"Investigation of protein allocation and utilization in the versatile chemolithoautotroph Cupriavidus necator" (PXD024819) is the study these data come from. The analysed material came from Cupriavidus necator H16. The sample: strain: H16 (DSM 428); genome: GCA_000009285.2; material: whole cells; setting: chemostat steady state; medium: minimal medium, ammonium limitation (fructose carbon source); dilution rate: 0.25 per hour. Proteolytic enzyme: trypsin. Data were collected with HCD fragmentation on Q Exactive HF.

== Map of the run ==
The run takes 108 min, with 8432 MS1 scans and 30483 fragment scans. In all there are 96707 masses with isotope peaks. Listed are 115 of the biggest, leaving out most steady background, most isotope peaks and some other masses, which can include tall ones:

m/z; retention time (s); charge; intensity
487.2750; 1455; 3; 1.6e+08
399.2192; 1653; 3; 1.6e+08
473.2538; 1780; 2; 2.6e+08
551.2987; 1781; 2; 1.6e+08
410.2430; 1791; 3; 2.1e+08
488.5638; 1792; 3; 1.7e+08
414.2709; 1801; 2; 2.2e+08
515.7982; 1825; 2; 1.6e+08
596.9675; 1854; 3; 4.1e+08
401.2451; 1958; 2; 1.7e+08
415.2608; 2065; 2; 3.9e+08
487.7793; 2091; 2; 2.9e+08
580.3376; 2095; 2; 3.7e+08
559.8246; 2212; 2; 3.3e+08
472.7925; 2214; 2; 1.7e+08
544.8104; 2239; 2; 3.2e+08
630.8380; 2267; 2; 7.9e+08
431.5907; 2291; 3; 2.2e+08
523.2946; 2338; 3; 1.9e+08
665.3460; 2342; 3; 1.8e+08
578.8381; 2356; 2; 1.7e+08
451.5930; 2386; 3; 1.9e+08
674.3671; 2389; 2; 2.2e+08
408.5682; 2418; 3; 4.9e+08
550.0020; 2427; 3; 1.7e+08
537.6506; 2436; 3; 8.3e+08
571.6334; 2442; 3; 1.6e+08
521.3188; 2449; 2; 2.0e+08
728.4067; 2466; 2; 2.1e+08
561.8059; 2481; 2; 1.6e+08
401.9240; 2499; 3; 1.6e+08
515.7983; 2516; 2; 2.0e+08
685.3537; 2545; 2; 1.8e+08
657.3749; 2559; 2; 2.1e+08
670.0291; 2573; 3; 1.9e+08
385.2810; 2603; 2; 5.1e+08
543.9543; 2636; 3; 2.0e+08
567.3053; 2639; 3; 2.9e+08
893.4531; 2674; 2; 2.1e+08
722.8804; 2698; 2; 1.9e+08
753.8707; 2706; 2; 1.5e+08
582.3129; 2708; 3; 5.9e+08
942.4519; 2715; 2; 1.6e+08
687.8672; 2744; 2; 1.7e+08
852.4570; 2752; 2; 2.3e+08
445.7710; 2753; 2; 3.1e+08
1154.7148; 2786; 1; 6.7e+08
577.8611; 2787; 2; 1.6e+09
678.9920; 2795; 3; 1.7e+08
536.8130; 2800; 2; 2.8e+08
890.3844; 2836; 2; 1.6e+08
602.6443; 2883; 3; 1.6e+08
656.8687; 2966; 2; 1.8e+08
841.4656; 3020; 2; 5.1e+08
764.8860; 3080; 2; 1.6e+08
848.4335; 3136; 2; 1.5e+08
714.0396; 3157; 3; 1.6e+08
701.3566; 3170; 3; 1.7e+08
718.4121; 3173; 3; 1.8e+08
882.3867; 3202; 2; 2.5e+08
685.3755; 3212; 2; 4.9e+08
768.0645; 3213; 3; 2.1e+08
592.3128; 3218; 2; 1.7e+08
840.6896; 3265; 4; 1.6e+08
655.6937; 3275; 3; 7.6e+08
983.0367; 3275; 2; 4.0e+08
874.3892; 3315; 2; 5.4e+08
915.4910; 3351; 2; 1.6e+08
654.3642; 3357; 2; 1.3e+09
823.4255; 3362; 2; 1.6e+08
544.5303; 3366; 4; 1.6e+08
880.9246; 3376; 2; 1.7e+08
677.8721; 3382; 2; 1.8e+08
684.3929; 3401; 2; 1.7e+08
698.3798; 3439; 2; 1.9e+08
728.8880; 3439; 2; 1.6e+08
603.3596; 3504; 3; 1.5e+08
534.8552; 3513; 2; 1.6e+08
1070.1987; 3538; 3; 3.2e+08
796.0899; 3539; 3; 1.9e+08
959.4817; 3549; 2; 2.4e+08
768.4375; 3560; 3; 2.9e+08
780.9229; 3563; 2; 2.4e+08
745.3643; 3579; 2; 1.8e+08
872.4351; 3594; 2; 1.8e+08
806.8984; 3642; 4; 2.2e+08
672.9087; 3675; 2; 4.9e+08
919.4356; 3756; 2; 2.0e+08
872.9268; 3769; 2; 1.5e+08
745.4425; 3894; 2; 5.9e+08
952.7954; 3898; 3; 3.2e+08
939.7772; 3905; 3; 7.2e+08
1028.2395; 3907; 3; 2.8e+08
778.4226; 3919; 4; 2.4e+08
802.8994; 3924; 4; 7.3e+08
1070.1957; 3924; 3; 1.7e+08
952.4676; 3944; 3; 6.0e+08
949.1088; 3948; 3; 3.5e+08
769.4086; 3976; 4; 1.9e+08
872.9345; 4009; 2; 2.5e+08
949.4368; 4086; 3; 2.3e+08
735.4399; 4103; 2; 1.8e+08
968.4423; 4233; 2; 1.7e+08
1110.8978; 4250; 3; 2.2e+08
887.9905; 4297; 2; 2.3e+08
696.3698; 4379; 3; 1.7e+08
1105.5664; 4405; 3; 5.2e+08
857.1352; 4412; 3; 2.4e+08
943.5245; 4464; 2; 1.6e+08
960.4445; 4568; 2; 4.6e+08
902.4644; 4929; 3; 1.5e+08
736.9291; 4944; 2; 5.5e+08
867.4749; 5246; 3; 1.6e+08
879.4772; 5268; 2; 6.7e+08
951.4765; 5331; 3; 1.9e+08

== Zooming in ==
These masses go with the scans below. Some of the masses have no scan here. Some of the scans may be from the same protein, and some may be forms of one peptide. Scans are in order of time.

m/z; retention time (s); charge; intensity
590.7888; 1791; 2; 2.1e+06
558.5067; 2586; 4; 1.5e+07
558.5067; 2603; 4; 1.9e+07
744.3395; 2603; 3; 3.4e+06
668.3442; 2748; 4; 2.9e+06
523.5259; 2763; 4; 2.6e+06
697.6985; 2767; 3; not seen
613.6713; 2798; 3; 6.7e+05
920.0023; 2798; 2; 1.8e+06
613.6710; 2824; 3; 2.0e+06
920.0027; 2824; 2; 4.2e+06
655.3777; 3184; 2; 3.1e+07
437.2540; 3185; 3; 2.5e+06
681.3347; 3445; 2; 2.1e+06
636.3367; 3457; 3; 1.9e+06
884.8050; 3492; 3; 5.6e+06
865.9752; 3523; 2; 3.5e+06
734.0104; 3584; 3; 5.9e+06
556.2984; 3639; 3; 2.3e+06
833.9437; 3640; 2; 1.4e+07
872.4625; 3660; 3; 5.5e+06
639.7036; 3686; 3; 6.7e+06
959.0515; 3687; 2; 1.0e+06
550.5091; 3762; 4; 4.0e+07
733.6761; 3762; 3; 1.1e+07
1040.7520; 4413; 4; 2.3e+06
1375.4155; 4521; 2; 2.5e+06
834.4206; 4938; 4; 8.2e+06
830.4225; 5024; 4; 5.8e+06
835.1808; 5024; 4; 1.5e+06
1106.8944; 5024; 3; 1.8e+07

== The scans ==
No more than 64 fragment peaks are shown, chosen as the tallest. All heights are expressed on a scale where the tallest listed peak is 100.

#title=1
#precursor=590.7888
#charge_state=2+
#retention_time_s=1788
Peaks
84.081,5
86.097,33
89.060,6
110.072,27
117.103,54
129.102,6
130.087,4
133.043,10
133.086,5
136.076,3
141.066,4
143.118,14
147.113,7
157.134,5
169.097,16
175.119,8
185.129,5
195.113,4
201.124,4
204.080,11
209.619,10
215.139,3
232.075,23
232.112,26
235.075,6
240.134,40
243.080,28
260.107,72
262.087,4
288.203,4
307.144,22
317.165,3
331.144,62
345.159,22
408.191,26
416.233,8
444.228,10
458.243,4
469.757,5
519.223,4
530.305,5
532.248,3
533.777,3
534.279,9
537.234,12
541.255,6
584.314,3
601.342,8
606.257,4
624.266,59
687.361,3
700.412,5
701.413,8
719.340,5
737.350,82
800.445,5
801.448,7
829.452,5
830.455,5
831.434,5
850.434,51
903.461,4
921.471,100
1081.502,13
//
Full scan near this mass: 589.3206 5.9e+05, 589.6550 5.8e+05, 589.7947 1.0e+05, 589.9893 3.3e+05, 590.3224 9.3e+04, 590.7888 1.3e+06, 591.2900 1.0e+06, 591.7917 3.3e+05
Assignment: VC(cam)AILSETC(cam)K
P(correct): 99%
Protein: DegT/DnrJ/EryC1/StrS aminotransferase family protein (H16_B1639, Q0K0Q0)
Peak assignments: y8 at 921.471, y6 at 737.350, b2 at 260.107, b3 at 331.144, y5 at 624.266, y7 at 850.434, imm. L/I at 86.097, a2 at 232.112, y3 at 408.191, internal C(cam)A at 232.075, internal C(cam)AI at 345.159, y2 at 307.144, y9 at 1081.502, y4 at 537.234, internal C(cam)A-CO at 204.080, b4 at 444.228, imm. C(cam) at 133.043, a4 at 416.233, y1 at 147.113, y1-H2O at 129.102, y9^2+ at 541.255, y6-H2O at 719.340, imm. K-NH3 at 84.081, internal AI-CO at 157.134, internal AI at 185.129, internal TC(cam) at 262.087, y8-H2O at 903.461, y4-H2O at 519.223, internal C(cam)AIL at 458.243, y1-NH3 at 130.087, internal LS at 201.124, y5-H2O at 606.257, y9-H2O^2+ at 532.248
Another precursor seems to contribute: RGTQLMLHEVAGVGAAR, 3+, precursor 589.32. Ions: y1 at 175.119, y6 at 530.305, y7 at 601.342, b6 at 687.361, y8 at 700.412, b7 at 800.445, y9 at 829.452

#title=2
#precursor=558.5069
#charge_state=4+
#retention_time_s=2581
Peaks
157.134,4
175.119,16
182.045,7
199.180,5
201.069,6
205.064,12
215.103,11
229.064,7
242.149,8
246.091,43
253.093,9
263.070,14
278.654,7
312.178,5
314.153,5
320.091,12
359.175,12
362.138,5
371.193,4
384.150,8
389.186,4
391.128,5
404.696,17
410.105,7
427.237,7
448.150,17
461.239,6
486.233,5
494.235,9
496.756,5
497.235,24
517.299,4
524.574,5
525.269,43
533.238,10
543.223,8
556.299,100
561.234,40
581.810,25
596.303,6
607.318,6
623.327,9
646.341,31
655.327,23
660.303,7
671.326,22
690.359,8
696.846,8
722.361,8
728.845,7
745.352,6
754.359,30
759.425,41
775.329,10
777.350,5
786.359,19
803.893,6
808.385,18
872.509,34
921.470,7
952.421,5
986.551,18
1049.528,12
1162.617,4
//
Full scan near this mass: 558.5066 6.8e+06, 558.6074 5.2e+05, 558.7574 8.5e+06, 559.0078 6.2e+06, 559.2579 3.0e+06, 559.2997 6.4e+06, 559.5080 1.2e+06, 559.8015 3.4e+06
Assignment: M(ox)GDAGLVDMM(diox)LGALHDPFHR
P(correct): 50%
Other contenders: M(ox)GDAGLVDM(diox)MLGALHDPFHR 40%
Protein: Beta-ketothiolase BktB (bktB, Q0KBP1)
Peak assignments (top candidate): y4 at 556.299, y9^2+ at 525.269, b6 at 561.234, y10^2+ at 581.810, b6-CH4SO at 497.235, y5 at 671.326, y13^2+ at 786.359, y6 at 808.385, y6^2+ at 404.696, b5 at 448.150, y1 at 175.119, b3 at 320.091, y9 at 1049.528, b2 at 205.064, internal VD at 215.103, a6 at 533.238, b8 at 775.329, internal HD at 253.093, b5-CH4SO at 384.150, b6-H2O at 543.223, internal AGL at 242.149, y12^2+ at 728.845, internal DMM(diox) at 410.105, y4^2+ at 278.654, y7 at 921.470, b7 at 660.303, y7^2+ at 461.239, b7-CH4SO at 596.303, y13-H2O^2+ at 777.350, y13^3+ at 524.574, y8^2+ at 496.756, b4 at 391.128, y12^3+ at 486.233, y2 at 312.178, y10 at 1162.617

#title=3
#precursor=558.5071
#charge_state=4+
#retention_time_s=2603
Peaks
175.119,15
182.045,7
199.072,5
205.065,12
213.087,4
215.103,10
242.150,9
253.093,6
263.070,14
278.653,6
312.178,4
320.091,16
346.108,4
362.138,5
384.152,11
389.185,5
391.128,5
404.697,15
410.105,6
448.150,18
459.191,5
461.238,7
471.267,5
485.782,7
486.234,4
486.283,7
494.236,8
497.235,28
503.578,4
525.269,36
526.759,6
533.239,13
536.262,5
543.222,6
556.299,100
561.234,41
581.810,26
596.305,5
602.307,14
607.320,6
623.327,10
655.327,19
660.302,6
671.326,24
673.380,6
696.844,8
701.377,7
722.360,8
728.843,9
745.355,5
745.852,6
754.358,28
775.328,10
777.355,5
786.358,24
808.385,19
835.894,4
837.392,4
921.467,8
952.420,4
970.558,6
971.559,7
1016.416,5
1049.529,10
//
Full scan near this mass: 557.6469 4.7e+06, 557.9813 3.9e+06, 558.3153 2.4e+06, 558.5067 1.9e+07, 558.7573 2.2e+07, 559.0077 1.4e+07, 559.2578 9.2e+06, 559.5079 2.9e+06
Assignment: M(ox)GDAGLVDMM(diox)LGALHDPFHR
P(correct): 45%
Other contenders: M(ox)GDAGLVDM(diox)MLGALHDPFHR 45%
Protein: Beta-ketothiolase BktB (bktB, Q0KBP1)
Peak assignments (top candidate): y4 at 556.299, b6 at 561.234, y9^2+ at 525.269, b6-CH4SO at 497.235, y10^2+ at 581.810, y13^2+ at 786.358, y5 at 671.326, y6 at 808.385, b5 at 448.150, b3 at 320.091, y6^2+ at 404.697, y1 at 175.119, a6 at 533.239, b2 at 205.065, b5-CH4SO at 384.152, y9 at 1049.529, b8 at 775.328, internal VD at 215.103, internal AGL at 242.150, y12^2+ at 728.843, y7 at 921.467, y7^2+ at 461.238, b6-H2O at 543.222, internal DMM(diox) at 410.105, b7 at 660.302, internal HD at 253.093, y4^2+ at 278.653, b7-CH4SO at 596.305, b4 at 391.128, y13-H2O^2+ at 777.355, y12^3+ at 486.234, internal DP at 213.087, y14^2+ at 835.894, y2 at 312.178

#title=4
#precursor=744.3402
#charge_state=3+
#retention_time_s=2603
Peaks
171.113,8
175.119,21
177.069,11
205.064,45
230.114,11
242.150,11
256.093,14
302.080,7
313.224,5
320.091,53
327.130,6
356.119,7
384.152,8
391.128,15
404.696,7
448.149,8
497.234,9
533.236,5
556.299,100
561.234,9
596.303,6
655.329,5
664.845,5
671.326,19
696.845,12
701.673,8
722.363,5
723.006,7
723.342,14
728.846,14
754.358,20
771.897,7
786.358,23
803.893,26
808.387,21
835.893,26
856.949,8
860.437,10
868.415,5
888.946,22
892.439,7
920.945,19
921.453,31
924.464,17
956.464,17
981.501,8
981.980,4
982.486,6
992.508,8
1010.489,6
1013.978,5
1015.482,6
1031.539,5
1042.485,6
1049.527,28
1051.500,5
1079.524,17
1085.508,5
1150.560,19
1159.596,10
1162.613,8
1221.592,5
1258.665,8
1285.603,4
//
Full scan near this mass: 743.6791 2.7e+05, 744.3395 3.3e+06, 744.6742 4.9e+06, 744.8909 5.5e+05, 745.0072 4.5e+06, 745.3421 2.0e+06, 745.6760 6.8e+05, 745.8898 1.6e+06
Assignment: M(ox)GDAGLVDMM(diox)LGALHDPFHR
P(correct): 50%
Other contenders: M(ox)GDAGLVDM(diox)MLGALHDPFHR 40%
Protein: Beta-ketothiolase BktB (bktB, Q0KBP1)
Peak assignments (top candidate): y4 at 556.299, b3 at 320.091, b2 at 205.064, y16^2+ 13C at 921.453, y9 at 1049.527, y14^2+ at 835.893, y13^2+ at 786.358, y6 at 808.387, y1 at 175.119, y16^2+ at 920.945, y5 at 671.326, y17^2+ at 956.464, b4 at 391.128, b3-CH4SO at 256.093, parent-CH4SO^3+ 13C at 723.342, y12^2+ at 728.846, a2 at 177.069, internal AGL at 242.150, b6 at 561.234, b6-CH4SO at 497.234, y10 at 1162.613, b5-CH4SO at 384.152, internal GL at 171.113, b5 at 448.149, y8 at 992.508, y6^2+ at 404.696, y15^2+ at 892.439, b3-H2O at 302.080, parent-CH4SO^3+ at 723.006, b4-CH4SO at 327.130, y19^2+ at 1042.485, b7-CH4SO at 596.303, a6 at 533.236, y18^2+ at 1013.978

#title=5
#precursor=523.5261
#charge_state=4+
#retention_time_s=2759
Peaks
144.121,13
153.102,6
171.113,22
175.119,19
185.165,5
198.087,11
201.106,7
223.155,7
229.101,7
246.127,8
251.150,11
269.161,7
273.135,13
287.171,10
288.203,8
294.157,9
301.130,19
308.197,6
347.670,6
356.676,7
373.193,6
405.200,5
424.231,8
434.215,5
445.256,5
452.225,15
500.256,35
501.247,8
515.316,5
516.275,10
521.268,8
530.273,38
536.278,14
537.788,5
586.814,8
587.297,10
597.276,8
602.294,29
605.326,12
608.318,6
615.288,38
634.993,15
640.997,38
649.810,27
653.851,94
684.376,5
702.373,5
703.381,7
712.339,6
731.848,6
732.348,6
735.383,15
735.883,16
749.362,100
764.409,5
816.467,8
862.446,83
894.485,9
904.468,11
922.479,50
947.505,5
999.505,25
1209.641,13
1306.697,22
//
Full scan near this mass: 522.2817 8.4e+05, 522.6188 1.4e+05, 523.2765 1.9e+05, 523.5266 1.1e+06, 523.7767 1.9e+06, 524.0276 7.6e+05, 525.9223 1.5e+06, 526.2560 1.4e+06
Assignment: GIGTGVHYPPIHLFTYYR
P(correct): 99%
Protein: DegT/DnrJ/EryC1/StrS aminotransferase family protein (H16_B1639, Q0K0Q0)
Peak assignments: y5 at 749.362, y10^2+ at 653.851, y6 at 862.446, y16^3+ at 640.997, y7^2+ at 500.256, y4 at 602.294, y7 at 999.505, y10 at 1306.697, b2 at 171.113, y1 at 175.119, internal HY at 301.130, y11^2+ 13C at 735.883, y11^2+ at 735.383, y12^3+ at 536.278, internal HY-CO at 273.135, y9 at 1209.641, y9^2+ at 605.326, internal IH at 251.150, internal GVH at 294.157, y3 at 501.247, internal IH-CO at 223.155, b2-H2O at 153.102, internal PPI at 308.197, b11-H2O^2+ at 537.788, internal PPIH at 445.256

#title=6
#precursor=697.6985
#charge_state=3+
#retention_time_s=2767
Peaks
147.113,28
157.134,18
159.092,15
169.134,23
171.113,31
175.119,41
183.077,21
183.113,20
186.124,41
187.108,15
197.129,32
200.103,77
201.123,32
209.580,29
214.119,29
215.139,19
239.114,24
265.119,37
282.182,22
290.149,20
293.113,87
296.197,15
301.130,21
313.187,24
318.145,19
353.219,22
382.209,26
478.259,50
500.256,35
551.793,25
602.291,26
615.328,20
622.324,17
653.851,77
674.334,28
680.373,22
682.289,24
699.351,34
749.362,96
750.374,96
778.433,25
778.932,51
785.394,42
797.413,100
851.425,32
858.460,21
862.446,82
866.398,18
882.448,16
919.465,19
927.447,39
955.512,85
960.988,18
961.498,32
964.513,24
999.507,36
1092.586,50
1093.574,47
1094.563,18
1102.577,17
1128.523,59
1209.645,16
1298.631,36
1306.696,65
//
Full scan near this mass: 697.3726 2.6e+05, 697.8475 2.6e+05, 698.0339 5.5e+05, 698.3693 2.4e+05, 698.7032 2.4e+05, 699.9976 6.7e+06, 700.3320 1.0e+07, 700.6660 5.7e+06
The same neutral mass as scan 5, in a different charge state and at about the same time. Recurring here: scan 5's y4, y5, y6, y7, y7^2+, y9, y10 and y10^2+.
Assignment: GIGTGVHYPPIHLFTYYR
P(correct): 99%
Protein: DegT/DnrJ/EryC1/StrS aminotransferase family protein (H16_B1639, Q0K0Q0)
Peak assignments: y5 at 749.362, y6 at 862.446, y10^2+ at 653.851, y10 at 1306.696, b11 at 1092.586, b8 at 785.394, y1 at 175.119, y7 at 999.507, y7^2+ at 500.256, b10-H2O at 961.498, b2 at 171.113, y4 at 602.291, b12^2+ at 615.328, y16^2+ at 960.988, b9 at 882.448, y9 at 1209.645

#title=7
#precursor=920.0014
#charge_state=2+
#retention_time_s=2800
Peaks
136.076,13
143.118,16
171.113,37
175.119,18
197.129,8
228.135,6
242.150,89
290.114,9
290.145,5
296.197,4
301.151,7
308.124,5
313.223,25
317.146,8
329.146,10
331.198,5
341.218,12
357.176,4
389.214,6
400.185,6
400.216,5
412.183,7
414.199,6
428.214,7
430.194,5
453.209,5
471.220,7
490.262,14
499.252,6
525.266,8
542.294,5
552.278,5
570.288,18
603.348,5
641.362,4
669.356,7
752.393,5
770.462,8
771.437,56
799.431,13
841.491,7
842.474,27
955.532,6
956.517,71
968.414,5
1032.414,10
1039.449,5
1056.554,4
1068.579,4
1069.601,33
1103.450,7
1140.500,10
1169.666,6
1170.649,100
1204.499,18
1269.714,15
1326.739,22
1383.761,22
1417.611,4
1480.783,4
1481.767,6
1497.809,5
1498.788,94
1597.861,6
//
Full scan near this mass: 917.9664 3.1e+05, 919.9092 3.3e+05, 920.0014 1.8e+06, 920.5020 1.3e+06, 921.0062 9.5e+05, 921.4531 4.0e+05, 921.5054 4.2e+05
Assignment: VAAVN(deam)GGVTINAPALTVN(deam)R
P(correct): 99%
Protein: Beta-ketothiolase BktB (bktB, Q0KBP1)
Peak assignments: y11 at 1170.649, y15 at 1498.788, b3 at 242.150, y9 at 956.517, y7 at 771.437, b2 at 171.113, y10 at 1069.601, y8 at 842.474, a4 at 313.223, y14 at 1383.761, y13 at 1326.739, b7 at 570.288, y1 at 175.119, a2 at 143.118, y12 at 1269.714, y4 at 490.262, y16^2+ at 799.431, b4 at 341.218, internal VN(deam)GG at 329.146, b8 at 669.356, y3 at 389.214, internal IN at 228.135, y15-NH3 at 1481.767, y16 at 1597.861, internal TINA at 400.216, y2 at 290.145, b7-H2O at 552.278, b9-H2O at 752.393, a7 at 542.294, y5 at 603.348, b12 at 1068.579, a8 at 641.362, internal AAVN(deam) at 357.176, y15-H2O at 1480.783

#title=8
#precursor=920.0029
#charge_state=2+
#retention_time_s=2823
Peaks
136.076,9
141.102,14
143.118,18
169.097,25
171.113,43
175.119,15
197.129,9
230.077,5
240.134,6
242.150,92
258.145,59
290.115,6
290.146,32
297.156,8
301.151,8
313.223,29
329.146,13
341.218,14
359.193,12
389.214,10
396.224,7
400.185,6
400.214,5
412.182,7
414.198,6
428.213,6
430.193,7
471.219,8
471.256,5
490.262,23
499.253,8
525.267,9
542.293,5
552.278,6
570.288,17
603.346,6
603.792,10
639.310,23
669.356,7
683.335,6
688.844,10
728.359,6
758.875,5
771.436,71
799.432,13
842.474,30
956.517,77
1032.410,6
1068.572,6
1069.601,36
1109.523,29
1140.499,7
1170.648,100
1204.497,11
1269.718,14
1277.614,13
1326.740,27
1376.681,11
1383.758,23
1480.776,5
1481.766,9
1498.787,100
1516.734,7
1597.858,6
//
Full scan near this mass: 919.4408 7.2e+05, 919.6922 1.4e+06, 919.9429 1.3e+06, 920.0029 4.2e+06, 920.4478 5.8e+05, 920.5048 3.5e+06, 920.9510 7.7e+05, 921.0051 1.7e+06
Same precursor as scan 7 and at about the same time. The peaks in common include that scan's y10, y11, y12, y13, y14, y15, y16 and y16^2+.
Assignment: VAAVN(deam)GGVTINAPALTVN(deam)R
P(correct): 99%
Protein: Beta-ketothiolase BktB (bktB, Q0KBP1)
Peak assignments: y15 at 1498.787, y11 at 1170.648, b3 at 242.150, y9 at 956.517, y7 at 771.436, internal GVT at 258.145, b2 at 171.113, y10 at 1069.601, y2 at 290.146, y8 at 842.474, a4 at 313.223, y13 at 1326.740, internal AP at 169.097, y4 at 490.262, y14 at 1383.758, a2 at 143.118, b7 at 570.288, y1 at 175.119, internal AP-CO at 141.102, b4 at 341.218, y12 at 1269.718, y16^2+ at 799.432, internal VN(deam)GG at 329.146, y3 at 389.214, y15-NH3 at 1481.766, internal INAP at 396.224, b8 at 669.356, y5 at 603.346, y16 at 1597.858, b7-H2O at 552.278, internal APA at 240.134, b12 at 1068.572, a7 at 542.293, internal N(deam)GG at 230.077, y15-H2O at 1480.776

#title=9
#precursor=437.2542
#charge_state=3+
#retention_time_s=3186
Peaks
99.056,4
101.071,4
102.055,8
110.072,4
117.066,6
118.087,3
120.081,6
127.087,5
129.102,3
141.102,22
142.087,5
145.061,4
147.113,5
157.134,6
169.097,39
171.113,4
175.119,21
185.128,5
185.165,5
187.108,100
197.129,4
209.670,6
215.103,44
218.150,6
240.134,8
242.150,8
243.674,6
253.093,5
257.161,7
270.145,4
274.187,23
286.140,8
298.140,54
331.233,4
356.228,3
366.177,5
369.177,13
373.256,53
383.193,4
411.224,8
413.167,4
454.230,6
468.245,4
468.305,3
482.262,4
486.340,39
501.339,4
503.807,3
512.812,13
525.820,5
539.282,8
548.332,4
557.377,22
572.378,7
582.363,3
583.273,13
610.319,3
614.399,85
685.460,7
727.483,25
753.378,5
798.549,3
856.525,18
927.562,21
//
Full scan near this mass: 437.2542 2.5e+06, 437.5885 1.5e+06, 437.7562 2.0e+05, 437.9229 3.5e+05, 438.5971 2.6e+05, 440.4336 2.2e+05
Assignment: DVAPAELGALVVR
P(correct): 99%
Protein: Beta-ketothiolase BktB (bktB, Q0KBP1)
Peak assignments: a2 at 187.108, y6 at 614.399, internal PAE at 298.140, y3 at 373.256, b2 at 215.103, internal AP at 169.097, y4 at 486.340, y7 at 727.483, y2 at 274.187, y5 at 557.377, internal AP-CO at 141.102, y1 at 175.119, y9 at 927.562, y8 at 856.525, internal APAE at 369.177, b6 at 583.273, y10^2+ at 512.812, imm. E at 102.055, internal PAEL at 411.224, internal LGA at 242.150, b3 at 286.140, internal APA at 240.134, internal PAELGA at 539.282, y2-NH3 at 257.161, b5 at 454.230, internal AL-CO at 157.134, y4^2+ at 243.674, b8 at 753.378, internal AL at 185.128, internal VA at 171.113, b4 at 383.193, y11^2+ at 548.332, internal PAELG at 468.245, y3-NH3 at 356.228, y10-H2O^2+ at 503.807
Another precursor seems to contribute: GSIDHILAGLIAK, 3+, precursor 436.59. Ions: b2 at 145.061, y1 at 147.113, y2 at 218.150, y3 at 331.233, y5 at 501.339, y6 at 572.378, y7 at 685.460, y8 at 798.549

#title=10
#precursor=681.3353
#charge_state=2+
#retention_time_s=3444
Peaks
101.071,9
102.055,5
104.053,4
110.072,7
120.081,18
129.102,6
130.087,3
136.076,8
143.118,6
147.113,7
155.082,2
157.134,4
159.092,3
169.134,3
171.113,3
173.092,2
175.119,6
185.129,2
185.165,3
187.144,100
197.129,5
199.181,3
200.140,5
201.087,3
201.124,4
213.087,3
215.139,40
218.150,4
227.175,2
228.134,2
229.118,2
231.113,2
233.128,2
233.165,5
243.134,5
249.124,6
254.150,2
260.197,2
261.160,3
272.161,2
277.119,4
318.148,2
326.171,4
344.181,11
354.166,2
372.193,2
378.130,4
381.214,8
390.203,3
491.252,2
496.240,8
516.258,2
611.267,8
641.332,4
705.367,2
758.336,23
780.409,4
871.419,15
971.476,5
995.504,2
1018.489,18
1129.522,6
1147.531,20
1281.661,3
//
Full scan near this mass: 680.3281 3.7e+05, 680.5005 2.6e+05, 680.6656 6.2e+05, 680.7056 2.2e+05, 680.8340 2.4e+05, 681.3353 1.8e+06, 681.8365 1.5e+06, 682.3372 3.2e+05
Assignment: TLEFLFDDYAK
P(correct): 99%
Protein: Abortive infection protein-like C-terminal domain-containing protein (PHG148, Q7WXI6)
Peak assignments: a2 at 187.144, b2 at 215.139, y6 at 758.336, y9 at 1147.531, imm. F at 120.081, y8 at 1018.489, y7 at 871.419, b3 at 344.181, y5 at 611.267, y3 at 381.214, imm. Y at 136.076, y4 at 496.240, y1 at 147.113, y1-H2O at 129.102, internal EF-CO at 249.124, y9-H2O at 1129.522, imm. E at 102.055, b2-H2O at 197.129, y2-H2O at 200.140, internal LE at 243.134, internal FL-CO at 233.165, internal FDD at 378.130, y2 at 218.150, internal EF at 277.119, b3-H2O at 326.171, y2-NH3 at 201.124, internal FL at 261.160, y1-NH3 at 130.087, internal LEF at 390.203, b4 at 491.252, internal LEF-H2O at 372.193

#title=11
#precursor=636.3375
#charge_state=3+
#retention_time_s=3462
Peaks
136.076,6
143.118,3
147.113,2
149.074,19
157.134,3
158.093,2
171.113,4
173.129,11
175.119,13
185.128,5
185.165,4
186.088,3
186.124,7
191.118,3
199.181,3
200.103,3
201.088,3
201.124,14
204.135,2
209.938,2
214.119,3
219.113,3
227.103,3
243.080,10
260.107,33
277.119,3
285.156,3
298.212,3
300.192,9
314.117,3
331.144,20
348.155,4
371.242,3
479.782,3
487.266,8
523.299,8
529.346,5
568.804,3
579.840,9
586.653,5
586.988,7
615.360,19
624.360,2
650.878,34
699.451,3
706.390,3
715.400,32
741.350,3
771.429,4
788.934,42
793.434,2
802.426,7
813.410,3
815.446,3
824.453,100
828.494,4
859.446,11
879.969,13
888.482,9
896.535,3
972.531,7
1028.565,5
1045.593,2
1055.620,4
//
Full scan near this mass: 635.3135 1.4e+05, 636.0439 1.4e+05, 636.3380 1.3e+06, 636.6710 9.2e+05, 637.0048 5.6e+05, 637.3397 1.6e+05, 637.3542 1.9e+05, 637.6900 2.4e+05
Assignment: MQAFEAALSGLFGGRPVR
P(correct): 99%
Protein: DegT/DnrJ/EryC1/StrS aminotransferase family protein (H16_B1639, Q0K0Q0)
Peak assignments: y16^2+ at 824.453, y15^2+ at 788.934, y13^2+ at 650.878, b2 at 260.107, y14^2+ at 715.400, b3 at 331.144, y12^2+ at 615.360, internal LS at 201.124, y1 at 175.119, y17-NH3^2+ at 879.969, internal LS-CO at 173.129, b2-NH3 at 243.080, y11^2+ at 579.840, y17^2+ at 888.482, y10^2+ at 523.299, y3^2+ at 186.124, y10-NH3 at 1028.565, internal AL at 185.128, internal GL at 171.113, internal AFE at 348.155, y7-NH3 at 771.429, internal AL-CO at 157.134, y3 at 371.242, y16-H2O^2+ at 815.446, internal FE at 277.119, internal AF at 219.113, internal GL-CO at 143.118, y9^2+ at 479.782, y14-H2O^2+ at 706.390, internal QA at 200.103, internal AF-CO at 191.118, b3-NH3 at 314.117, internal EA at 201.088, y1-NH3 at 158.093, y6-NH3 at 624.360, y10 at 1045.593

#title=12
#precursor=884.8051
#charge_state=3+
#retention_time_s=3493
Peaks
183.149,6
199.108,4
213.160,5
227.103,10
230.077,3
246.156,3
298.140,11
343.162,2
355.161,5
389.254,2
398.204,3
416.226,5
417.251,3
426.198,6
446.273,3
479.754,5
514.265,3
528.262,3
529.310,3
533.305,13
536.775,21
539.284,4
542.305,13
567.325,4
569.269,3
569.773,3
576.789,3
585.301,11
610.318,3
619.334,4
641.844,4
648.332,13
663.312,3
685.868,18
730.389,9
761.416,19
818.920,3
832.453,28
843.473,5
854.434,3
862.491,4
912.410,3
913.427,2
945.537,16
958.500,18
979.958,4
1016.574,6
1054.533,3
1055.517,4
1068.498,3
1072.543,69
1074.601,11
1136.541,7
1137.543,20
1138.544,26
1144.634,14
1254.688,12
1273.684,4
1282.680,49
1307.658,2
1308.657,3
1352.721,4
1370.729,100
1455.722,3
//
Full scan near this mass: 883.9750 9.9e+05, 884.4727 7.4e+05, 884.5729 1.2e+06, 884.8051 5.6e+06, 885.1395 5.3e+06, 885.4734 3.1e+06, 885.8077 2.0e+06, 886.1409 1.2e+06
Assignment: RPALEYLDNPLPEAGALALDSSLAR
P(correct): 99%
Protein: CDP-glucose 4,6-dehydratase (rfbG, Q0K7P9)
Peak assignments: y14 at 1370.729, b9 at 1072.543, b11 at 1282.680, y8 at 832.453, b9^2+ at 536.775, y7 at 761.416, y14^2+ at 685.868, b8 at 958.500, y9 at 945.537, y12 at 1144.634, y5 at 533.305, y6 at 648.332, a11 at 1254.688, internal PEA at 298.140, b10^2+ at 585.301, internal PE at 227.103, b6 at 730.389, internal PEAGA at 426.198, y10 at 1016.574, b7 at 843.473, internal PEAG at 355.161, b8^2+ at 479.754, internal PE-CO at 199.108, y13 at 1273.684, b9-NH3 at 1055.517, internal PEAGAL at 539.284, b11^2+ at 641.844, b5 at 567.325, y14-H2O at 1352.721, b10-NH3^2+ at 576.789, b16^2+ at 854.434, y4 at 446.273, b9-NH3^2+ at 528.262, b15^2+ at 818.920, y2 at 246.156, internal DN at 230.077, b9-H2O at 1054.533, internal LDN at 343.162

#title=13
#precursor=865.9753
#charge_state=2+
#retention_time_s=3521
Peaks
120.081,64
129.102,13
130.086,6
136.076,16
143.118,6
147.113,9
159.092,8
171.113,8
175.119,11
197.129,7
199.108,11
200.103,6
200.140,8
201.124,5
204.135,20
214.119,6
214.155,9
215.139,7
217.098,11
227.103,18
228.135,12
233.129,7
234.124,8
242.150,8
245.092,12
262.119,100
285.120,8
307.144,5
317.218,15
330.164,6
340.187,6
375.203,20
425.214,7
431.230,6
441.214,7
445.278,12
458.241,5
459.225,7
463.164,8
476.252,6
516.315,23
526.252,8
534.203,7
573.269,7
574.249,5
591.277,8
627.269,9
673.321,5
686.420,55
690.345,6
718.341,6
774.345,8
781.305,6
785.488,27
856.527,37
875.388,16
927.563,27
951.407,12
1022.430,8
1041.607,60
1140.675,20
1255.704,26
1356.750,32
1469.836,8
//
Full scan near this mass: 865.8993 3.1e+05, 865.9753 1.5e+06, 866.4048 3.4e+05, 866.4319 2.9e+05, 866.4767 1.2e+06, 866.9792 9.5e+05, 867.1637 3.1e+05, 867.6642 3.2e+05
Assignment: FNLTDVNAAVGLAQLGK
P(correct): 99%
Protein: DegT/DnrJ/EryC1/StrS aminotransferase family protein (H16_B1639, Q0K0Q0)
Peak assignments: b2 at 262.119, imm. F at 120.081, y11 at 1041.607, y7 at 686.420, y9 at 856.527, y14 at 1356.750, y10 at 927.563, y8 at 785.488, y13 at 1255.704, y5 at 516.315, y2 at 204.135, y12 at 1140.675, b3 at 375.203, y3 at 317.218, y1-H2O at 129.102, y4 at 445.278, internal NL at 228.135, b2-NH3 at 245.092, y1 at 147.113, internal QL-CO at 214.155, internal QL at 242.150, internal NL-CO at 200.140, b5 at 591.277, a2 at 234.124, internal AV at 171.113, y15 at 1469.836, internal LT at 215.139, b5-H2O at 573.269, internal LT-H2O at 197.129, b4-NH3 at 459.225, internal AV-CO at 143.118, b6 at 690.345, b4 at 476.252, y1-NH3 at 130.086, internal VN at 214.119, internal LTD at 330.164, internal AQ at 200.103, b4-H2O at 458.241, b6-NH3 at 673.321, b5-NH3 at 574.249

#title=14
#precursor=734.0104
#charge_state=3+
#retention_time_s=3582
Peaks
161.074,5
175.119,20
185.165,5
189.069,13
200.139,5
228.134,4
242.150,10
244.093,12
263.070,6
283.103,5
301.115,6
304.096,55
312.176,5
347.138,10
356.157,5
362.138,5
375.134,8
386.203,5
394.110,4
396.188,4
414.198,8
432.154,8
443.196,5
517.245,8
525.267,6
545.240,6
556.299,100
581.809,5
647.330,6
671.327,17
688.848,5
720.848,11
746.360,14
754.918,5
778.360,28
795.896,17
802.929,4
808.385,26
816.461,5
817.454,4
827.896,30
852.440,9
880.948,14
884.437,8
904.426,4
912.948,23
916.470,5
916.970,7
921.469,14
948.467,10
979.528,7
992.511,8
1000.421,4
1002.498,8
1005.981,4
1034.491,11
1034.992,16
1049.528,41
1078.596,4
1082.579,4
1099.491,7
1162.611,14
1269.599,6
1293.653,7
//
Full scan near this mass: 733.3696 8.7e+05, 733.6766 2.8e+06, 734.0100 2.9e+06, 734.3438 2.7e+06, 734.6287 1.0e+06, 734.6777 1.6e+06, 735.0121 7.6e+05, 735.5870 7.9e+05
Assignment: MGDAGLVDM(ox)MLGALHDPFHR with an M+1 precursor
P(correct): 98%
Protein: Beta-ketothiolase BktB (bktB, Q0KBP1)
Peak assignments: y4 at 556.299, b3 at 304.096, y9 at 1049.528, y14^2+ at 827.896, y13^2+ at 778.360, y6 at 808.385, y16^2+ at 912.948, y1 at 175.119, y5 at 671.327, y14-CH4SO^2+ at 795.896, y19^2+ 13C at 1034.992, y10 at 1162.611, y7 at 921.469, y13-CH4SO^2+ at 746.360, y16-CH4SO^2+ at 880.948, b2 at 189.069, internal GDA at 244.093, y12^2+ at 720.848, y19^2+ at 1034.491, a4 at 347.138, y17^2+ at 948.467, internal AGL at 242.150, y15-CH4SO^2+ at 852.440, y8 at 992.511, y15^2+ at 884.437, b4 at 375.134, b5 at 432.154, y19-CH4SO^2+ at 1002.498, a6 at 517.245, y17-CH4SO^2+ 13C at 916.970, y11 at 1293.653, y11^2+ at 647.330, y9^2+ at 525.267, internal GDAG at 301.115, b6 at 545.240, internal DM(ox) at 263.070, y12-CH4SO^2+ at 688.848, y10^2+ at 581.809, internal VDM(ox) at 362.138, a2 at 161.074, y2 at 312.176, y17-CH4SO^2+ at 916.470, y18^2+ at 1005.981, internal DM(ox)M at 394.110

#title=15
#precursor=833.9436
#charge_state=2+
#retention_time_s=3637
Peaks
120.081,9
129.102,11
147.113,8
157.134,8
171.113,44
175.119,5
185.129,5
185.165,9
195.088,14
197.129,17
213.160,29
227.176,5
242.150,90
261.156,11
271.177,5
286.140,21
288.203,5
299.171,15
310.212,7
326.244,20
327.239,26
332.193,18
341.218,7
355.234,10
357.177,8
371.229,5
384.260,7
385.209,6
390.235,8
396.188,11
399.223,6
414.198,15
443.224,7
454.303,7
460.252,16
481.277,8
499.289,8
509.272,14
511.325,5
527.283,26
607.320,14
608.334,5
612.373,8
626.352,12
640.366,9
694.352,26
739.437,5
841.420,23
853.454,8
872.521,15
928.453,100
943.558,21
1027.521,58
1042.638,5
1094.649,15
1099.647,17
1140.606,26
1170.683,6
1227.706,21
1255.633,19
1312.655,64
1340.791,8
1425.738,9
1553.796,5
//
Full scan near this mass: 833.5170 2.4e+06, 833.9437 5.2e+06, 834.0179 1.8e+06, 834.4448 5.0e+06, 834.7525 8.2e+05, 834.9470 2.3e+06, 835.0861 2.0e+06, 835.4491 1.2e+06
Assignment: IGALGDLVSFSFQANK
P(correct): 99%
Protein: DegT/DnrJ/EryC1/StrS aminotransferase family protein (H16_B1639, Q0K0Q0)
Peak assignments: y8 at 928.453, b3 at 242.150, y12 at 1312.655, y9 at 1027.521, b2 at 171.113, internal LV at 213.160, y6 at 694.352, y10 at 1140.606, b6 at 527.283, a4 at 327.239, y7 at 841.420, internal LGD at 286.140, y11 at 1255.633, y3 at 332.193, y4 at 460.252, internal GALG at 299.171, y5 at 607.320, b6-H2O at 509.272, y2 at 261.156, y1-H2O at 129.102, b4 at 355.234, y13 at 1425.738, b7 at 640.366, imm. F at 120.081, internal LV-CO at 185.165, internal ALGD at 357.177, a7 at 612.373, a6 at 499.289, y1 at 147.113, internal AL-CO at 157.134, y4-NH3 at 443.224, internal GDLV at 385.209, internal LGDL at 399.223, internal AL at 185.129, b8 at 739.437, y15 at 1553.796

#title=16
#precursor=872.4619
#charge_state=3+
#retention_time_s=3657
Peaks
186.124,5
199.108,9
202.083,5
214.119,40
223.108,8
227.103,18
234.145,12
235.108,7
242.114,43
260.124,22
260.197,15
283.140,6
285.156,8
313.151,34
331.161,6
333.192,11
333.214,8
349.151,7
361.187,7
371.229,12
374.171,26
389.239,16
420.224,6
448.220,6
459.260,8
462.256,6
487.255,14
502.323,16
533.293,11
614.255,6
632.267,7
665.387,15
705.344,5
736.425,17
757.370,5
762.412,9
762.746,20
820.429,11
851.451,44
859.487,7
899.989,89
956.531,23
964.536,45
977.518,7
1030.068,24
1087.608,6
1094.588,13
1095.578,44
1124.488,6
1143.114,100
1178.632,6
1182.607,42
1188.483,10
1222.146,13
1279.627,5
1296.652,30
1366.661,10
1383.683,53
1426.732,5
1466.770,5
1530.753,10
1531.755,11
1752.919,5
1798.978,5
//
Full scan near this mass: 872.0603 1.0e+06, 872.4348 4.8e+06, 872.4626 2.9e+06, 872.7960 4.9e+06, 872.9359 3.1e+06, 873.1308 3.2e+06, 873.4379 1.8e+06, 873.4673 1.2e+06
Assignment: TASAPEFLPFVRPDIDAAAIAEVSK
P(correct): 99%
Protein: DegT/DnrJ/EryC1/StrS aminotransferase family protein (H16_B1639, Q0K0Q0)
Peak assignments: y21^2+ at 1143.114, y17^2+ at 899.989, b3-H2O at 242.114, b23-H2O^2+ at 1182.607, b4-H2O at 313.151, internal PEF at 374.171, y19^2+ at 1030.068, y18^2+ at 956.531, b3 at 260.124, internal PE at 227.103, internal PEFL at 487.255, y23^2+ at 1222.146, y20^2+ at 1094.588, y2 at 234.145, y5 at 533.293, internal PE-CO at 199.108, y3 at 333.214, y9 at 859.487, b4 at 331.161, y11 at 1087.608, y22^2+ at 1178.632, y4 at 462.256, y17 at 1798.978
Another precursor seems to contribute: GGVFSNSMIDAYIELK, 2+, precursor 872.43. Ions: b3 at 214.119, y2 at 260.197, b4 at 361.187, y3 at 389.239, b5 at 448.220, y4 at 502.323, y5 at 665.387, y6 at 736.425, y7 at 851.451, y8 at 964.536, y9 at 1095.578, y11 at 1296.652, y12 at 1383.683, y13 at 1530.753

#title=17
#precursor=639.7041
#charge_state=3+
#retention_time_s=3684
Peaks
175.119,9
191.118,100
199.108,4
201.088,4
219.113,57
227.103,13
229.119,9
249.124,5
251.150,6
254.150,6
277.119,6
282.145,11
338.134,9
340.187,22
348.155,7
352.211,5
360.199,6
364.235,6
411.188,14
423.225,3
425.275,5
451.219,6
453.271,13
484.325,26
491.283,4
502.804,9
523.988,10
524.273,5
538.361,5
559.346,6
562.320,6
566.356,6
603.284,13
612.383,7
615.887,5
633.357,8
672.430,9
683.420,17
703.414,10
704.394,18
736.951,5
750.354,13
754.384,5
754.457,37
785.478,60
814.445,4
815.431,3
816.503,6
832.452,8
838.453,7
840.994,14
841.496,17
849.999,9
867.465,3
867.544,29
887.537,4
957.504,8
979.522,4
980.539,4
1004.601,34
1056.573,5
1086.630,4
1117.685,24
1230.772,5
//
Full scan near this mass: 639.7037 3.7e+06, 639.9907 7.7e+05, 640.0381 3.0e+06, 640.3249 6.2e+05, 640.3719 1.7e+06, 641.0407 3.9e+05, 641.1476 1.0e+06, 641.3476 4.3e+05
Assignment: AFEPELILHLAAQPLVR
P(correct): 99%
Protein: CDP-glucose 4,6-dehydratase (rfbG, Q0K7P9)
Peak assignments: a2 at 191.118, y14^2+ at 785.478, b2 at 219.113, y7 at 754.457, y9 at 1004.601, y8 at 867.544, y4 at 484.325, y10 at 1117.685, internal PEL at 340.187, y6 at 683.420, y15-H2O^2+ 13C at 841.496, y15-H2O^2+ at 840.994, internal EP at 227.103, internal PELI at 453.271, y14^3+ at 523.988, internal PELILH at 703.414, y15^2+ at 849.999, y9^2+ at 502.804, y12^2+ at 672.430, y1 at 175.119, y5 at 612.383, b3 at 348.155, internal PELIL at 566.356, internal FE at 277.119, internal ILH at 364.235, y10^2+ at 559.346, internal LH at 251.150, internal FE-CO at 249.124, y11^2+ at 615.887, y11 at 1230.772, y13^2+ at 736.951, internal EP-CO at 199.108

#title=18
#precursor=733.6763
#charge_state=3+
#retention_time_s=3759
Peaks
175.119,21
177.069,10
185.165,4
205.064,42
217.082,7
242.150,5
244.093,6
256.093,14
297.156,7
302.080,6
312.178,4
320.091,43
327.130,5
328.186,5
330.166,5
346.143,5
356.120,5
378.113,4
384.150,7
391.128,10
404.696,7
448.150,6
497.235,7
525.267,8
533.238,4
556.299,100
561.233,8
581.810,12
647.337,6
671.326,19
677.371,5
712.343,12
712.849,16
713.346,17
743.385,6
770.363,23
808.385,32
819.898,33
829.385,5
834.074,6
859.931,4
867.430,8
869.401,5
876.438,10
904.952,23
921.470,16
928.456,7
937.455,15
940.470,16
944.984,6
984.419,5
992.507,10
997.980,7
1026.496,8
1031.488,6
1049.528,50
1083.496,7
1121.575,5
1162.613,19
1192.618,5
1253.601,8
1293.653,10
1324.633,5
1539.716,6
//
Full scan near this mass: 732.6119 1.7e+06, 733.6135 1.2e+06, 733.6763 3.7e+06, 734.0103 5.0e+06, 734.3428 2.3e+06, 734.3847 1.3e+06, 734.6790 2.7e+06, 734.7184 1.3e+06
Assignment: M(ox)GDAGLVDMMLGALHDPFHR
P(correct): 99%
Protein: Beta-ketothiolase BktB (bktB, Q0KBP1)
Peak assignments: y4 at 556.299, y9 at 1049.528, b3 at 320.091, b2 at 205.064, y14^2+ at 819.898, y6 at 808.385, y13^2+ at 770.363, y16^2+ at 904.952, y1 at 175.119, y10 at 1162.613, y5 at 671.326, y12^2+ 13C at 713.346, y12^2+ at 712.849, y7 at 921.470, y17^2+ at 940.470, b3-CH4SO at 256.093, parent-CH4SO^3+ at 712.343, y10^2+ at 581.810, b4 at 391.128, y15^2+ at 876.438, a2 at 177.069, y8 at 992.507, y11 at 1293.653, y9^2+ at 525.267, y15-H2O^2+ at 867.430, y19^2+ at 1026.496, b6 at 561.233, b6-CH4SO at 497.235, y18^2+ at 997.980, y6^2+ at 404.696, b5-CH4SO at 384.150, internal GDA at 244.093, y13 at 1539.716, b3-H2O at 302.080, b5 at 448.150, b4-CH4SO at 327.130, internal AGL at 242.150, internal LVD at 328.186, internal VDM at 346.143, a6 at 533.238, internal DMM at 378.113, y2 at 312.178

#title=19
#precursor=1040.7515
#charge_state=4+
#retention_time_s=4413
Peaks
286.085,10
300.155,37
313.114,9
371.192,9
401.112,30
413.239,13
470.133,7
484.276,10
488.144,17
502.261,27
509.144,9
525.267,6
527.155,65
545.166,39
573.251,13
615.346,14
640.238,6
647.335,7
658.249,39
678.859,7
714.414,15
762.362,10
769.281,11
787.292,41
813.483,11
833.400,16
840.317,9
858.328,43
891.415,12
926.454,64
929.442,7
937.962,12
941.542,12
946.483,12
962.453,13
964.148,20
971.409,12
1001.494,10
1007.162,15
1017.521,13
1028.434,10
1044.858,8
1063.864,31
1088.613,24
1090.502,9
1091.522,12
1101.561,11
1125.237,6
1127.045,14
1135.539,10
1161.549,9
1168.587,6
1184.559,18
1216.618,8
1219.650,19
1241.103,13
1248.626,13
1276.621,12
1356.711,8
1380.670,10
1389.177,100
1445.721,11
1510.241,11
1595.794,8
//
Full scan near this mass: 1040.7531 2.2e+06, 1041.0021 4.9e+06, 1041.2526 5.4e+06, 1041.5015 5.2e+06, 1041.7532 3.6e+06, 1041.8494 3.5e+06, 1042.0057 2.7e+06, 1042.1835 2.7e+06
Assignment: C(pyrocam)AADSGLEALGIELPQALDAHDATTNWHMFQVVLPTER
P(correct): 70%
Protein: DegT/DnrJ/EryC1/StrS aminotransferase family protein (H16_B1639, Q0K0Q0), if the peptide is right
Peak assignments: y24^2+ at 1389.177, b6-H2O at 527.155, y24^3+ at 926.454, b9 at 858.328, b8 at 787.292, b6 at 545.166, b7 at 658.249, internal GLE at 300.155, y28^3+ at 1063.864, b4 at 401.112, y4 at 502.261, y9 at 1088.613, y25^3+ at 964.148, y10 at 1219.650, y20^2+ at 1184.559, b5 at 488.144, y26^3+ at 1007.162, y6 at 714.414, y5 at 615.346, y19^2+ at 1127.045, internal LGIE at 413.239, y21^2+ at 1241.103, y18^2+ at 1091.522, y22^2+ at 1276.621, y8 at 941.542, b10 at 971.409, b8-H2O at 769.281, y26^2+ at 1510.241, y7 at 813.483, y29^3+ at 1101.561, y25^2+ at 1445.721, b3 at 286.085, b11 at 1028.434, y24-NH3^2+ at 1380.670, b9-H2O at 840.317, internal GLEA at 371.192, y11 at 1356.711, y27^3+ at 1044.858, b5-H2O at 470.133, y11^2+ at 678.859, y30^3+ at 1125.237, b7-H2O at 640.238, internal PQALD at 525.267

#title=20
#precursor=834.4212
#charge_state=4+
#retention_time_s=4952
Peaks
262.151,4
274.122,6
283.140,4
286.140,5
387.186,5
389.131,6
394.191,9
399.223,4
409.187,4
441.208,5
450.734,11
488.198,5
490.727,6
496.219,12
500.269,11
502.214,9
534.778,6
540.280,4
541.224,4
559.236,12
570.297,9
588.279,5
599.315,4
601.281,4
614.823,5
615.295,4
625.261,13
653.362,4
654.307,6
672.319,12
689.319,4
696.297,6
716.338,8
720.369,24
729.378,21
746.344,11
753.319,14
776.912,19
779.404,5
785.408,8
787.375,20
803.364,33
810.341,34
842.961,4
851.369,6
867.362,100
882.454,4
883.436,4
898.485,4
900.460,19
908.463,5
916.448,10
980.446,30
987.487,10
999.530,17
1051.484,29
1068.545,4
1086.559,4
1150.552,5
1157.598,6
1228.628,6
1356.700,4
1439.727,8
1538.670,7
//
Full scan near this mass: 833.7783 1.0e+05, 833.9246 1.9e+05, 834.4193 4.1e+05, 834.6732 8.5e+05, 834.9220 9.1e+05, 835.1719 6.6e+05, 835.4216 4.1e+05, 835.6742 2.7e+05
Assignment: LC(cam)GSGLQAIVSAAQTILLGDTDVAIGGGAESM(ox)SR
P(correct): 99%
Protein: Beta-ketothiolase BktB (bktB, Q0KBP1)
Peak assignments: y9 at 867.362, y8 at 810.341, y9-CH4SO at 803.364, y10 at 980.446, y11 at 1051.484, b8 at 787.375, b9 at 900.460, b10 at 999.530, y7 at 753.319, y5 at 625.261, y4 at 496.219, y8-CH4SO at 746.344, y10-CH4SO at 916.448, y11-CH4SO at 987.487, b15-H2O at 1439.727, b7 at 716.338, y16 at 1538.670, b13 at 1228.628, internal GDTD at 389.131, y10^2+ at 490.727, b12 at 1157.598, b2 at 274.122, y6 at 696.297, internal LGD at 286.140, internal LGDT at 387.186, b6 at 588.279, y12 at 1150.552, y7-CH4SO at 689.319, b9-H2O at 882.454, internal LLGD at 399.223, b9-NH3 at 883.436, b11-H2O at 1068.545, b14 at 1356.700, y2 at 262.151, y3 at 409.187, b11 at 1086.559

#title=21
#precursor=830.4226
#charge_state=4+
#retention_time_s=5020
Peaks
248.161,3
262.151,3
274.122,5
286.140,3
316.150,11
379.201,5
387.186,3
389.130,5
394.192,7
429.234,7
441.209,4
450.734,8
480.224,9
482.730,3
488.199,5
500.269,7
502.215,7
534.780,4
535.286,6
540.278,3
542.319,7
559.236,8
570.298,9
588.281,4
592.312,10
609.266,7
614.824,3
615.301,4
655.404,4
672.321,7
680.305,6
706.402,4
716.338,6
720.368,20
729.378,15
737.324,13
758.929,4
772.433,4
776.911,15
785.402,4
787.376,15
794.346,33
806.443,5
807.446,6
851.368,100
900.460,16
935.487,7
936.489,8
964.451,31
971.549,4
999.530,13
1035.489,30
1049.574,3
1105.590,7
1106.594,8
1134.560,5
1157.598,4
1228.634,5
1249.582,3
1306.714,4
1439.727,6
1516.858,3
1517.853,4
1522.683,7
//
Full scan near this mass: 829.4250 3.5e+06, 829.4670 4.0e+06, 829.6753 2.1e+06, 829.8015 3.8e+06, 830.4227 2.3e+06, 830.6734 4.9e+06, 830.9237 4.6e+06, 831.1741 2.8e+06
Compared with scan 20, the neutral mass is about 15.99 Da lighter. Recurring here: scan 20's b6, b7, b8, b9, b10, b12, b13 and y2. Shifted by that mass: that scan's y4 to 480.224, y5 to 609.266, y6 to 680.305, y7 to 737.324, y8 to 794.346.
Assignment: LC(cam)GSGLQAIVSAAQTILLGDTDVAIGGGAESMSR
P(correct): 99%
Protein: Beta-ketothiolase BktB (bktB, Q0KBP1)
Peak assignments: y9 at 851.368, y8 at 794.346, y10 at 964.451, y11 at 1035.489, b9 at 900.460, b8 at 787.376, b10 at 999.530, y7 at 737.324, internal TDV at 316.150, y4 at 480.224, y5 at 609.266, y16 at 1522.683, y6 at 680.305, b7 at 716.338, b15-H2O at 1439.727, b13 at 1228.634, b2 at 274.122, y12 at 1134.560, internal GDTD at 389.130, b12 at 1157.598, b6 at 588.281, internal LGDT at 387.186, y10^2+ at 482.730, y2 at 262.151, y13 at 1249.582, internal LGD at 286.140

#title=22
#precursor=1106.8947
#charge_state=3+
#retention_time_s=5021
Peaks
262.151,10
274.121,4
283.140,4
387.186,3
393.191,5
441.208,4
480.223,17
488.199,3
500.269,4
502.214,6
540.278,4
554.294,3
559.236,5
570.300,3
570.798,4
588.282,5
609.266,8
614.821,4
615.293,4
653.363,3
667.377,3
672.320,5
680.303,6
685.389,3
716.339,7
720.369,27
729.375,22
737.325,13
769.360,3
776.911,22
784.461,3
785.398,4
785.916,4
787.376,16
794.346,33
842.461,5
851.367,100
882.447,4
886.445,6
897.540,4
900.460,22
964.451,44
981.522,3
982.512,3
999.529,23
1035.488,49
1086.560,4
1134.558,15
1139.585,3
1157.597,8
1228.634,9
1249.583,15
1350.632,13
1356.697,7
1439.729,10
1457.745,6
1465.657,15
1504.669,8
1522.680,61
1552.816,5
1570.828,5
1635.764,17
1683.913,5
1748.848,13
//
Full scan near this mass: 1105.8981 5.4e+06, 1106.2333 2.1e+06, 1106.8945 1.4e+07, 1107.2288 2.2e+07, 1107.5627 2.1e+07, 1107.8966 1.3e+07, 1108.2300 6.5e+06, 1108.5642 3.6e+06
The same neutral mass as scan 21, in a different charge state and at about the same time. The peaks in common include scan 21's y7, y8, y9, y10, y11, y12, y13 and y16.
Assignment: LC(cam)GSGLQAIVSAAQTILLGDTDVAIGGGAESMSR
P(correct): 99%
Protein: Beta-ketothiolase BktB (bktB, Q0KBP1)
Peak assignments: y9 at 851.367, y16 at 1522.680, y11 at 1035.488, y10 at 964.451, y8 at 794.346, b10 at 999.529, b9 at 900.460, y17 at 1635.764, y4 at 480.223, b8 at 787.376, y12 at 1134.558, y13 at 1249.583, y15 at 1465.657, y18 at 1748.848, y14 at 1350.632, y7 at 737.325, b15-H2O at 1439.729, y2 at 262.151, b13 at 1228.634, y5 at 609.266, y16-H2O at 1504.669, b12 at 1157.597, b7 at 716.339, b14 at 1356.697, b15 at 1457.745, y6 at 680.303, b16-H2O at 1552.816, b16 at 1570.828, b6 at 588.282, b17 at 1683.913, y3 at 393.191, b11 at 1086.560, b2 at 274.121, b9-H2O at 882.447, b10-H2O at 981.522, b12-H2O at 1139.585, b8-H2O at 769.360, internal LGDT at 387.186

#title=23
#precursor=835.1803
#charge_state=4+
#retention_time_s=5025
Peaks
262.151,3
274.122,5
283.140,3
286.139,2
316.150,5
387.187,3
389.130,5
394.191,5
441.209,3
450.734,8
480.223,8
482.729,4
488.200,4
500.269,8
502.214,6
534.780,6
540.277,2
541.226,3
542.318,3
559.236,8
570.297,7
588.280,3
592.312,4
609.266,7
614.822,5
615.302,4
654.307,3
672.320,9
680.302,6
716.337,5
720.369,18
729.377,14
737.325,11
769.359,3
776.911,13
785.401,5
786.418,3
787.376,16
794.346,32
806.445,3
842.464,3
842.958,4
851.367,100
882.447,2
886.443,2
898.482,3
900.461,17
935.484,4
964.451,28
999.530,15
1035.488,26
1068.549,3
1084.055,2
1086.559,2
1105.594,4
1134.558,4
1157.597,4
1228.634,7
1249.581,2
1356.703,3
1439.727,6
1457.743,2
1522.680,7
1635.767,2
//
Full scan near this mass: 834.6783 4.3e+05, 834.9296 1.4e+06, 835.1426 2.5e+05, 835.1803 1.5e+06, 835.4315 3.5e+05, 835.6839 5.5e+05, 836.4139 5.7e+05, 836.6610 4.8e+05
Assignment: LC(cam)GSGLQAIVSAAQTILLGDTDVAIGGGAESM(ox)SR with an M+3 precursor
P(correct): 90%
Protein: Beta-ketothiolase BktB (bktB, Q0KBP1)
Peak assignments: b9 at 900.461, b8 at 787.376, b10 at 999.530, b13 at 1228.634, b15-H2O at 1439.727, b7 at 716.337, b2 at 274.122, b12 at 1157.597, y2 at 262.151, b14 at 1356.703, b6 at 588.280, b11-H2O at 1068.549, b8-H2O at 769.359, b11 at 1086.559, b15 at 1457.743, b9-H2O at 882.447

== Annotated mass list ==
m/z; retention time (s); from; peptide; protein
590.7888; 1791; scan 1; VC(cam)AILSETC(cam)K; DegT/DnrJ/EryC1/StrS aminotransferase family protein (Q0K0Q0)
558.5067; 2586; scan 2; M(ox)GDAGLVDMM(diox)LGALHDPFHR (site uncertain); bktB
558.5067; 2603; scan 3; M(ox)GDAGLVDMM(diox)LGALHDPFHR (site uncertain); bktB
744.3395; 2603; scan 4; M(ox)GDAGLVDMM(diox)LGALHDPFHR (site uncertain); bktB
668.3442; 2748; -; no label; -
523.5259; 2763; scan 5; GIGTGVHYPPIHLFTYYR; DegT/DnrJ/EryC1/StrS aminotransferase family protein (Q0K0Q0)
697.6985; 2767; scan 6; GIGTGVHYPPIHLFTYYR; DegT/DnrJ/EryC1/StrS aminotransferase family protein (Q0K0Q0)
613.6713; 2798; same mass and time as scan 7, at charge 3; VAAVN(deam)GGVTINAPALTVN(deam)R; bktB
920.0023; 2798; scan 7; VAAVN(deam)GGVTINAPALTVN(deam)R; bktB
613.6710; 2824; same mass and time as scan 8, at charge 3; VAAVN(deam)GGVTINAPALTVN(deam)R; bktB
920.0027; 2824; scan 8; VAAVN(deam)GGVTINAPALTVN(deam)R; bktB
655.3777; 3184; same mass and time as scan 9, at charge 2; DVAPAELGALVVR; bktB
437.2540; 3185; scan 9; DVAPAELGALVVR; bktB
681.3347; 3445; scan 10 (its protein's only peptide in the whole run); TLEFLFDDYAK; PHG148 (rests on one peptide)
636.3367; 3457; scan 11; MQAFEAALSGLFGGRPVR; DegT/DnrJ/EryC1/StrS aminotransferase family protein (Q0K0Q0)
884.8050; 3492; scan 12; RPALEYLDNPLPEAGALALDSSLAR; rfbG
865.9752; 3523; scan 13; FNLTDVNAAVGLAQLGK; DegT/DnrJ/EryC1/StrS aminotransferase family protein (Q0K0Q0)
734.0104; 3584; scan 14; MGDAGLVDM(ox)MLGALHDPFHR with an M+1 precursor; bktB
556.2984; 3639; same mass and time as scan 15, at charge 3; IGALGDLVSFSFQANK; DegT/DnrJ/EryC1/StrS aminotransferase family protein (Q0K0Q0)
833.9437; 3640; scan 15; IGALGDLVSFSFQANK; DegT/DnrJ/EryC1/StrS aminotransferase family protein (Q0K0Q0)
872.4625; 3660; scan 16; TASAPEFLPFVRPDIDAAAIAEVSK; DegT/DnrJ/EryC1/StrS aminotransferase family protein (Q0K0Q0)
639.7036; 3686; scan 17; AFEPELILHLAAQPLVR; rfbG
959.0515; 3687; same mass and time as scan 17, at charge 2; AFEPELILHLAAQPLVR; rfbG
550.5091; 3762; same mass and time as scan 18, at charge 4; M(ox)GDAGLVDMMLGALHDPFHR; bktB
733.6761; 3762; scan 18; M(ox)GDAGLVDMMLGALHDPFHR; bktB
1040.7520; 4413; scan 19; C(pyrocam)AADSGLEALGIELPQALDAHDATTNWHMFQVVLPTER (uncertain); DegT/DnrJ/EryC1/StrS aminotransferase family protein (Q0K0Q0), if the peptide is right
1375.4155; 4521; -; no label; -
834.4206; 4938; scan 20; LC(cam)GSGLQAIVSAAQTILLGDTDVAIGGGAESM(ox)SR; bktB
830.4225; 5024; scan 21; LC(cam)GSGLQAIVSAAQTILLGDTDVAIGGGAESMSR; bktB
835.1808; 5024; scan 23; LC(cam)GSGLQAIVSAAQTILLGDTDVAIGGGAESM(ox)SR with an M+3 precursor; bktB
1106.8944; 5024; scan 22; LC(cam)GSGLQAIVSAAQTILLGDTDVAIGGGAESMSR; bktB

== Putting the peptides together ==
- Scans 1, 5, 6, 11, 13, 15 and 16: 6 peptides of DegT/DnrJ/EryC1/StrS aminotransferase family protein (H16_B1639, Q0K0Q0). These scans cover residues 2-26, 39-56, 172-187, 233-249, 324-341 and 377-386 of its 390 residues. Scan 19 may belong here too.
- Scans 2, 3, 4, 7, 8, 9, 14, 18, 20, 21, 22 and 23: 4 peptides of Beta-ketothiolase BktB (bktB, Q0KBP1). These scans cover residues 24-36, 70-122 and 136-155 of its 394 residues.
- Scans 12 and 17: 2 peptides of CDP-glucose 4,6-dehydratase (rfbG, Q0K7P9). These scans cover residues 82-98 and 287-311 of its 360 residues.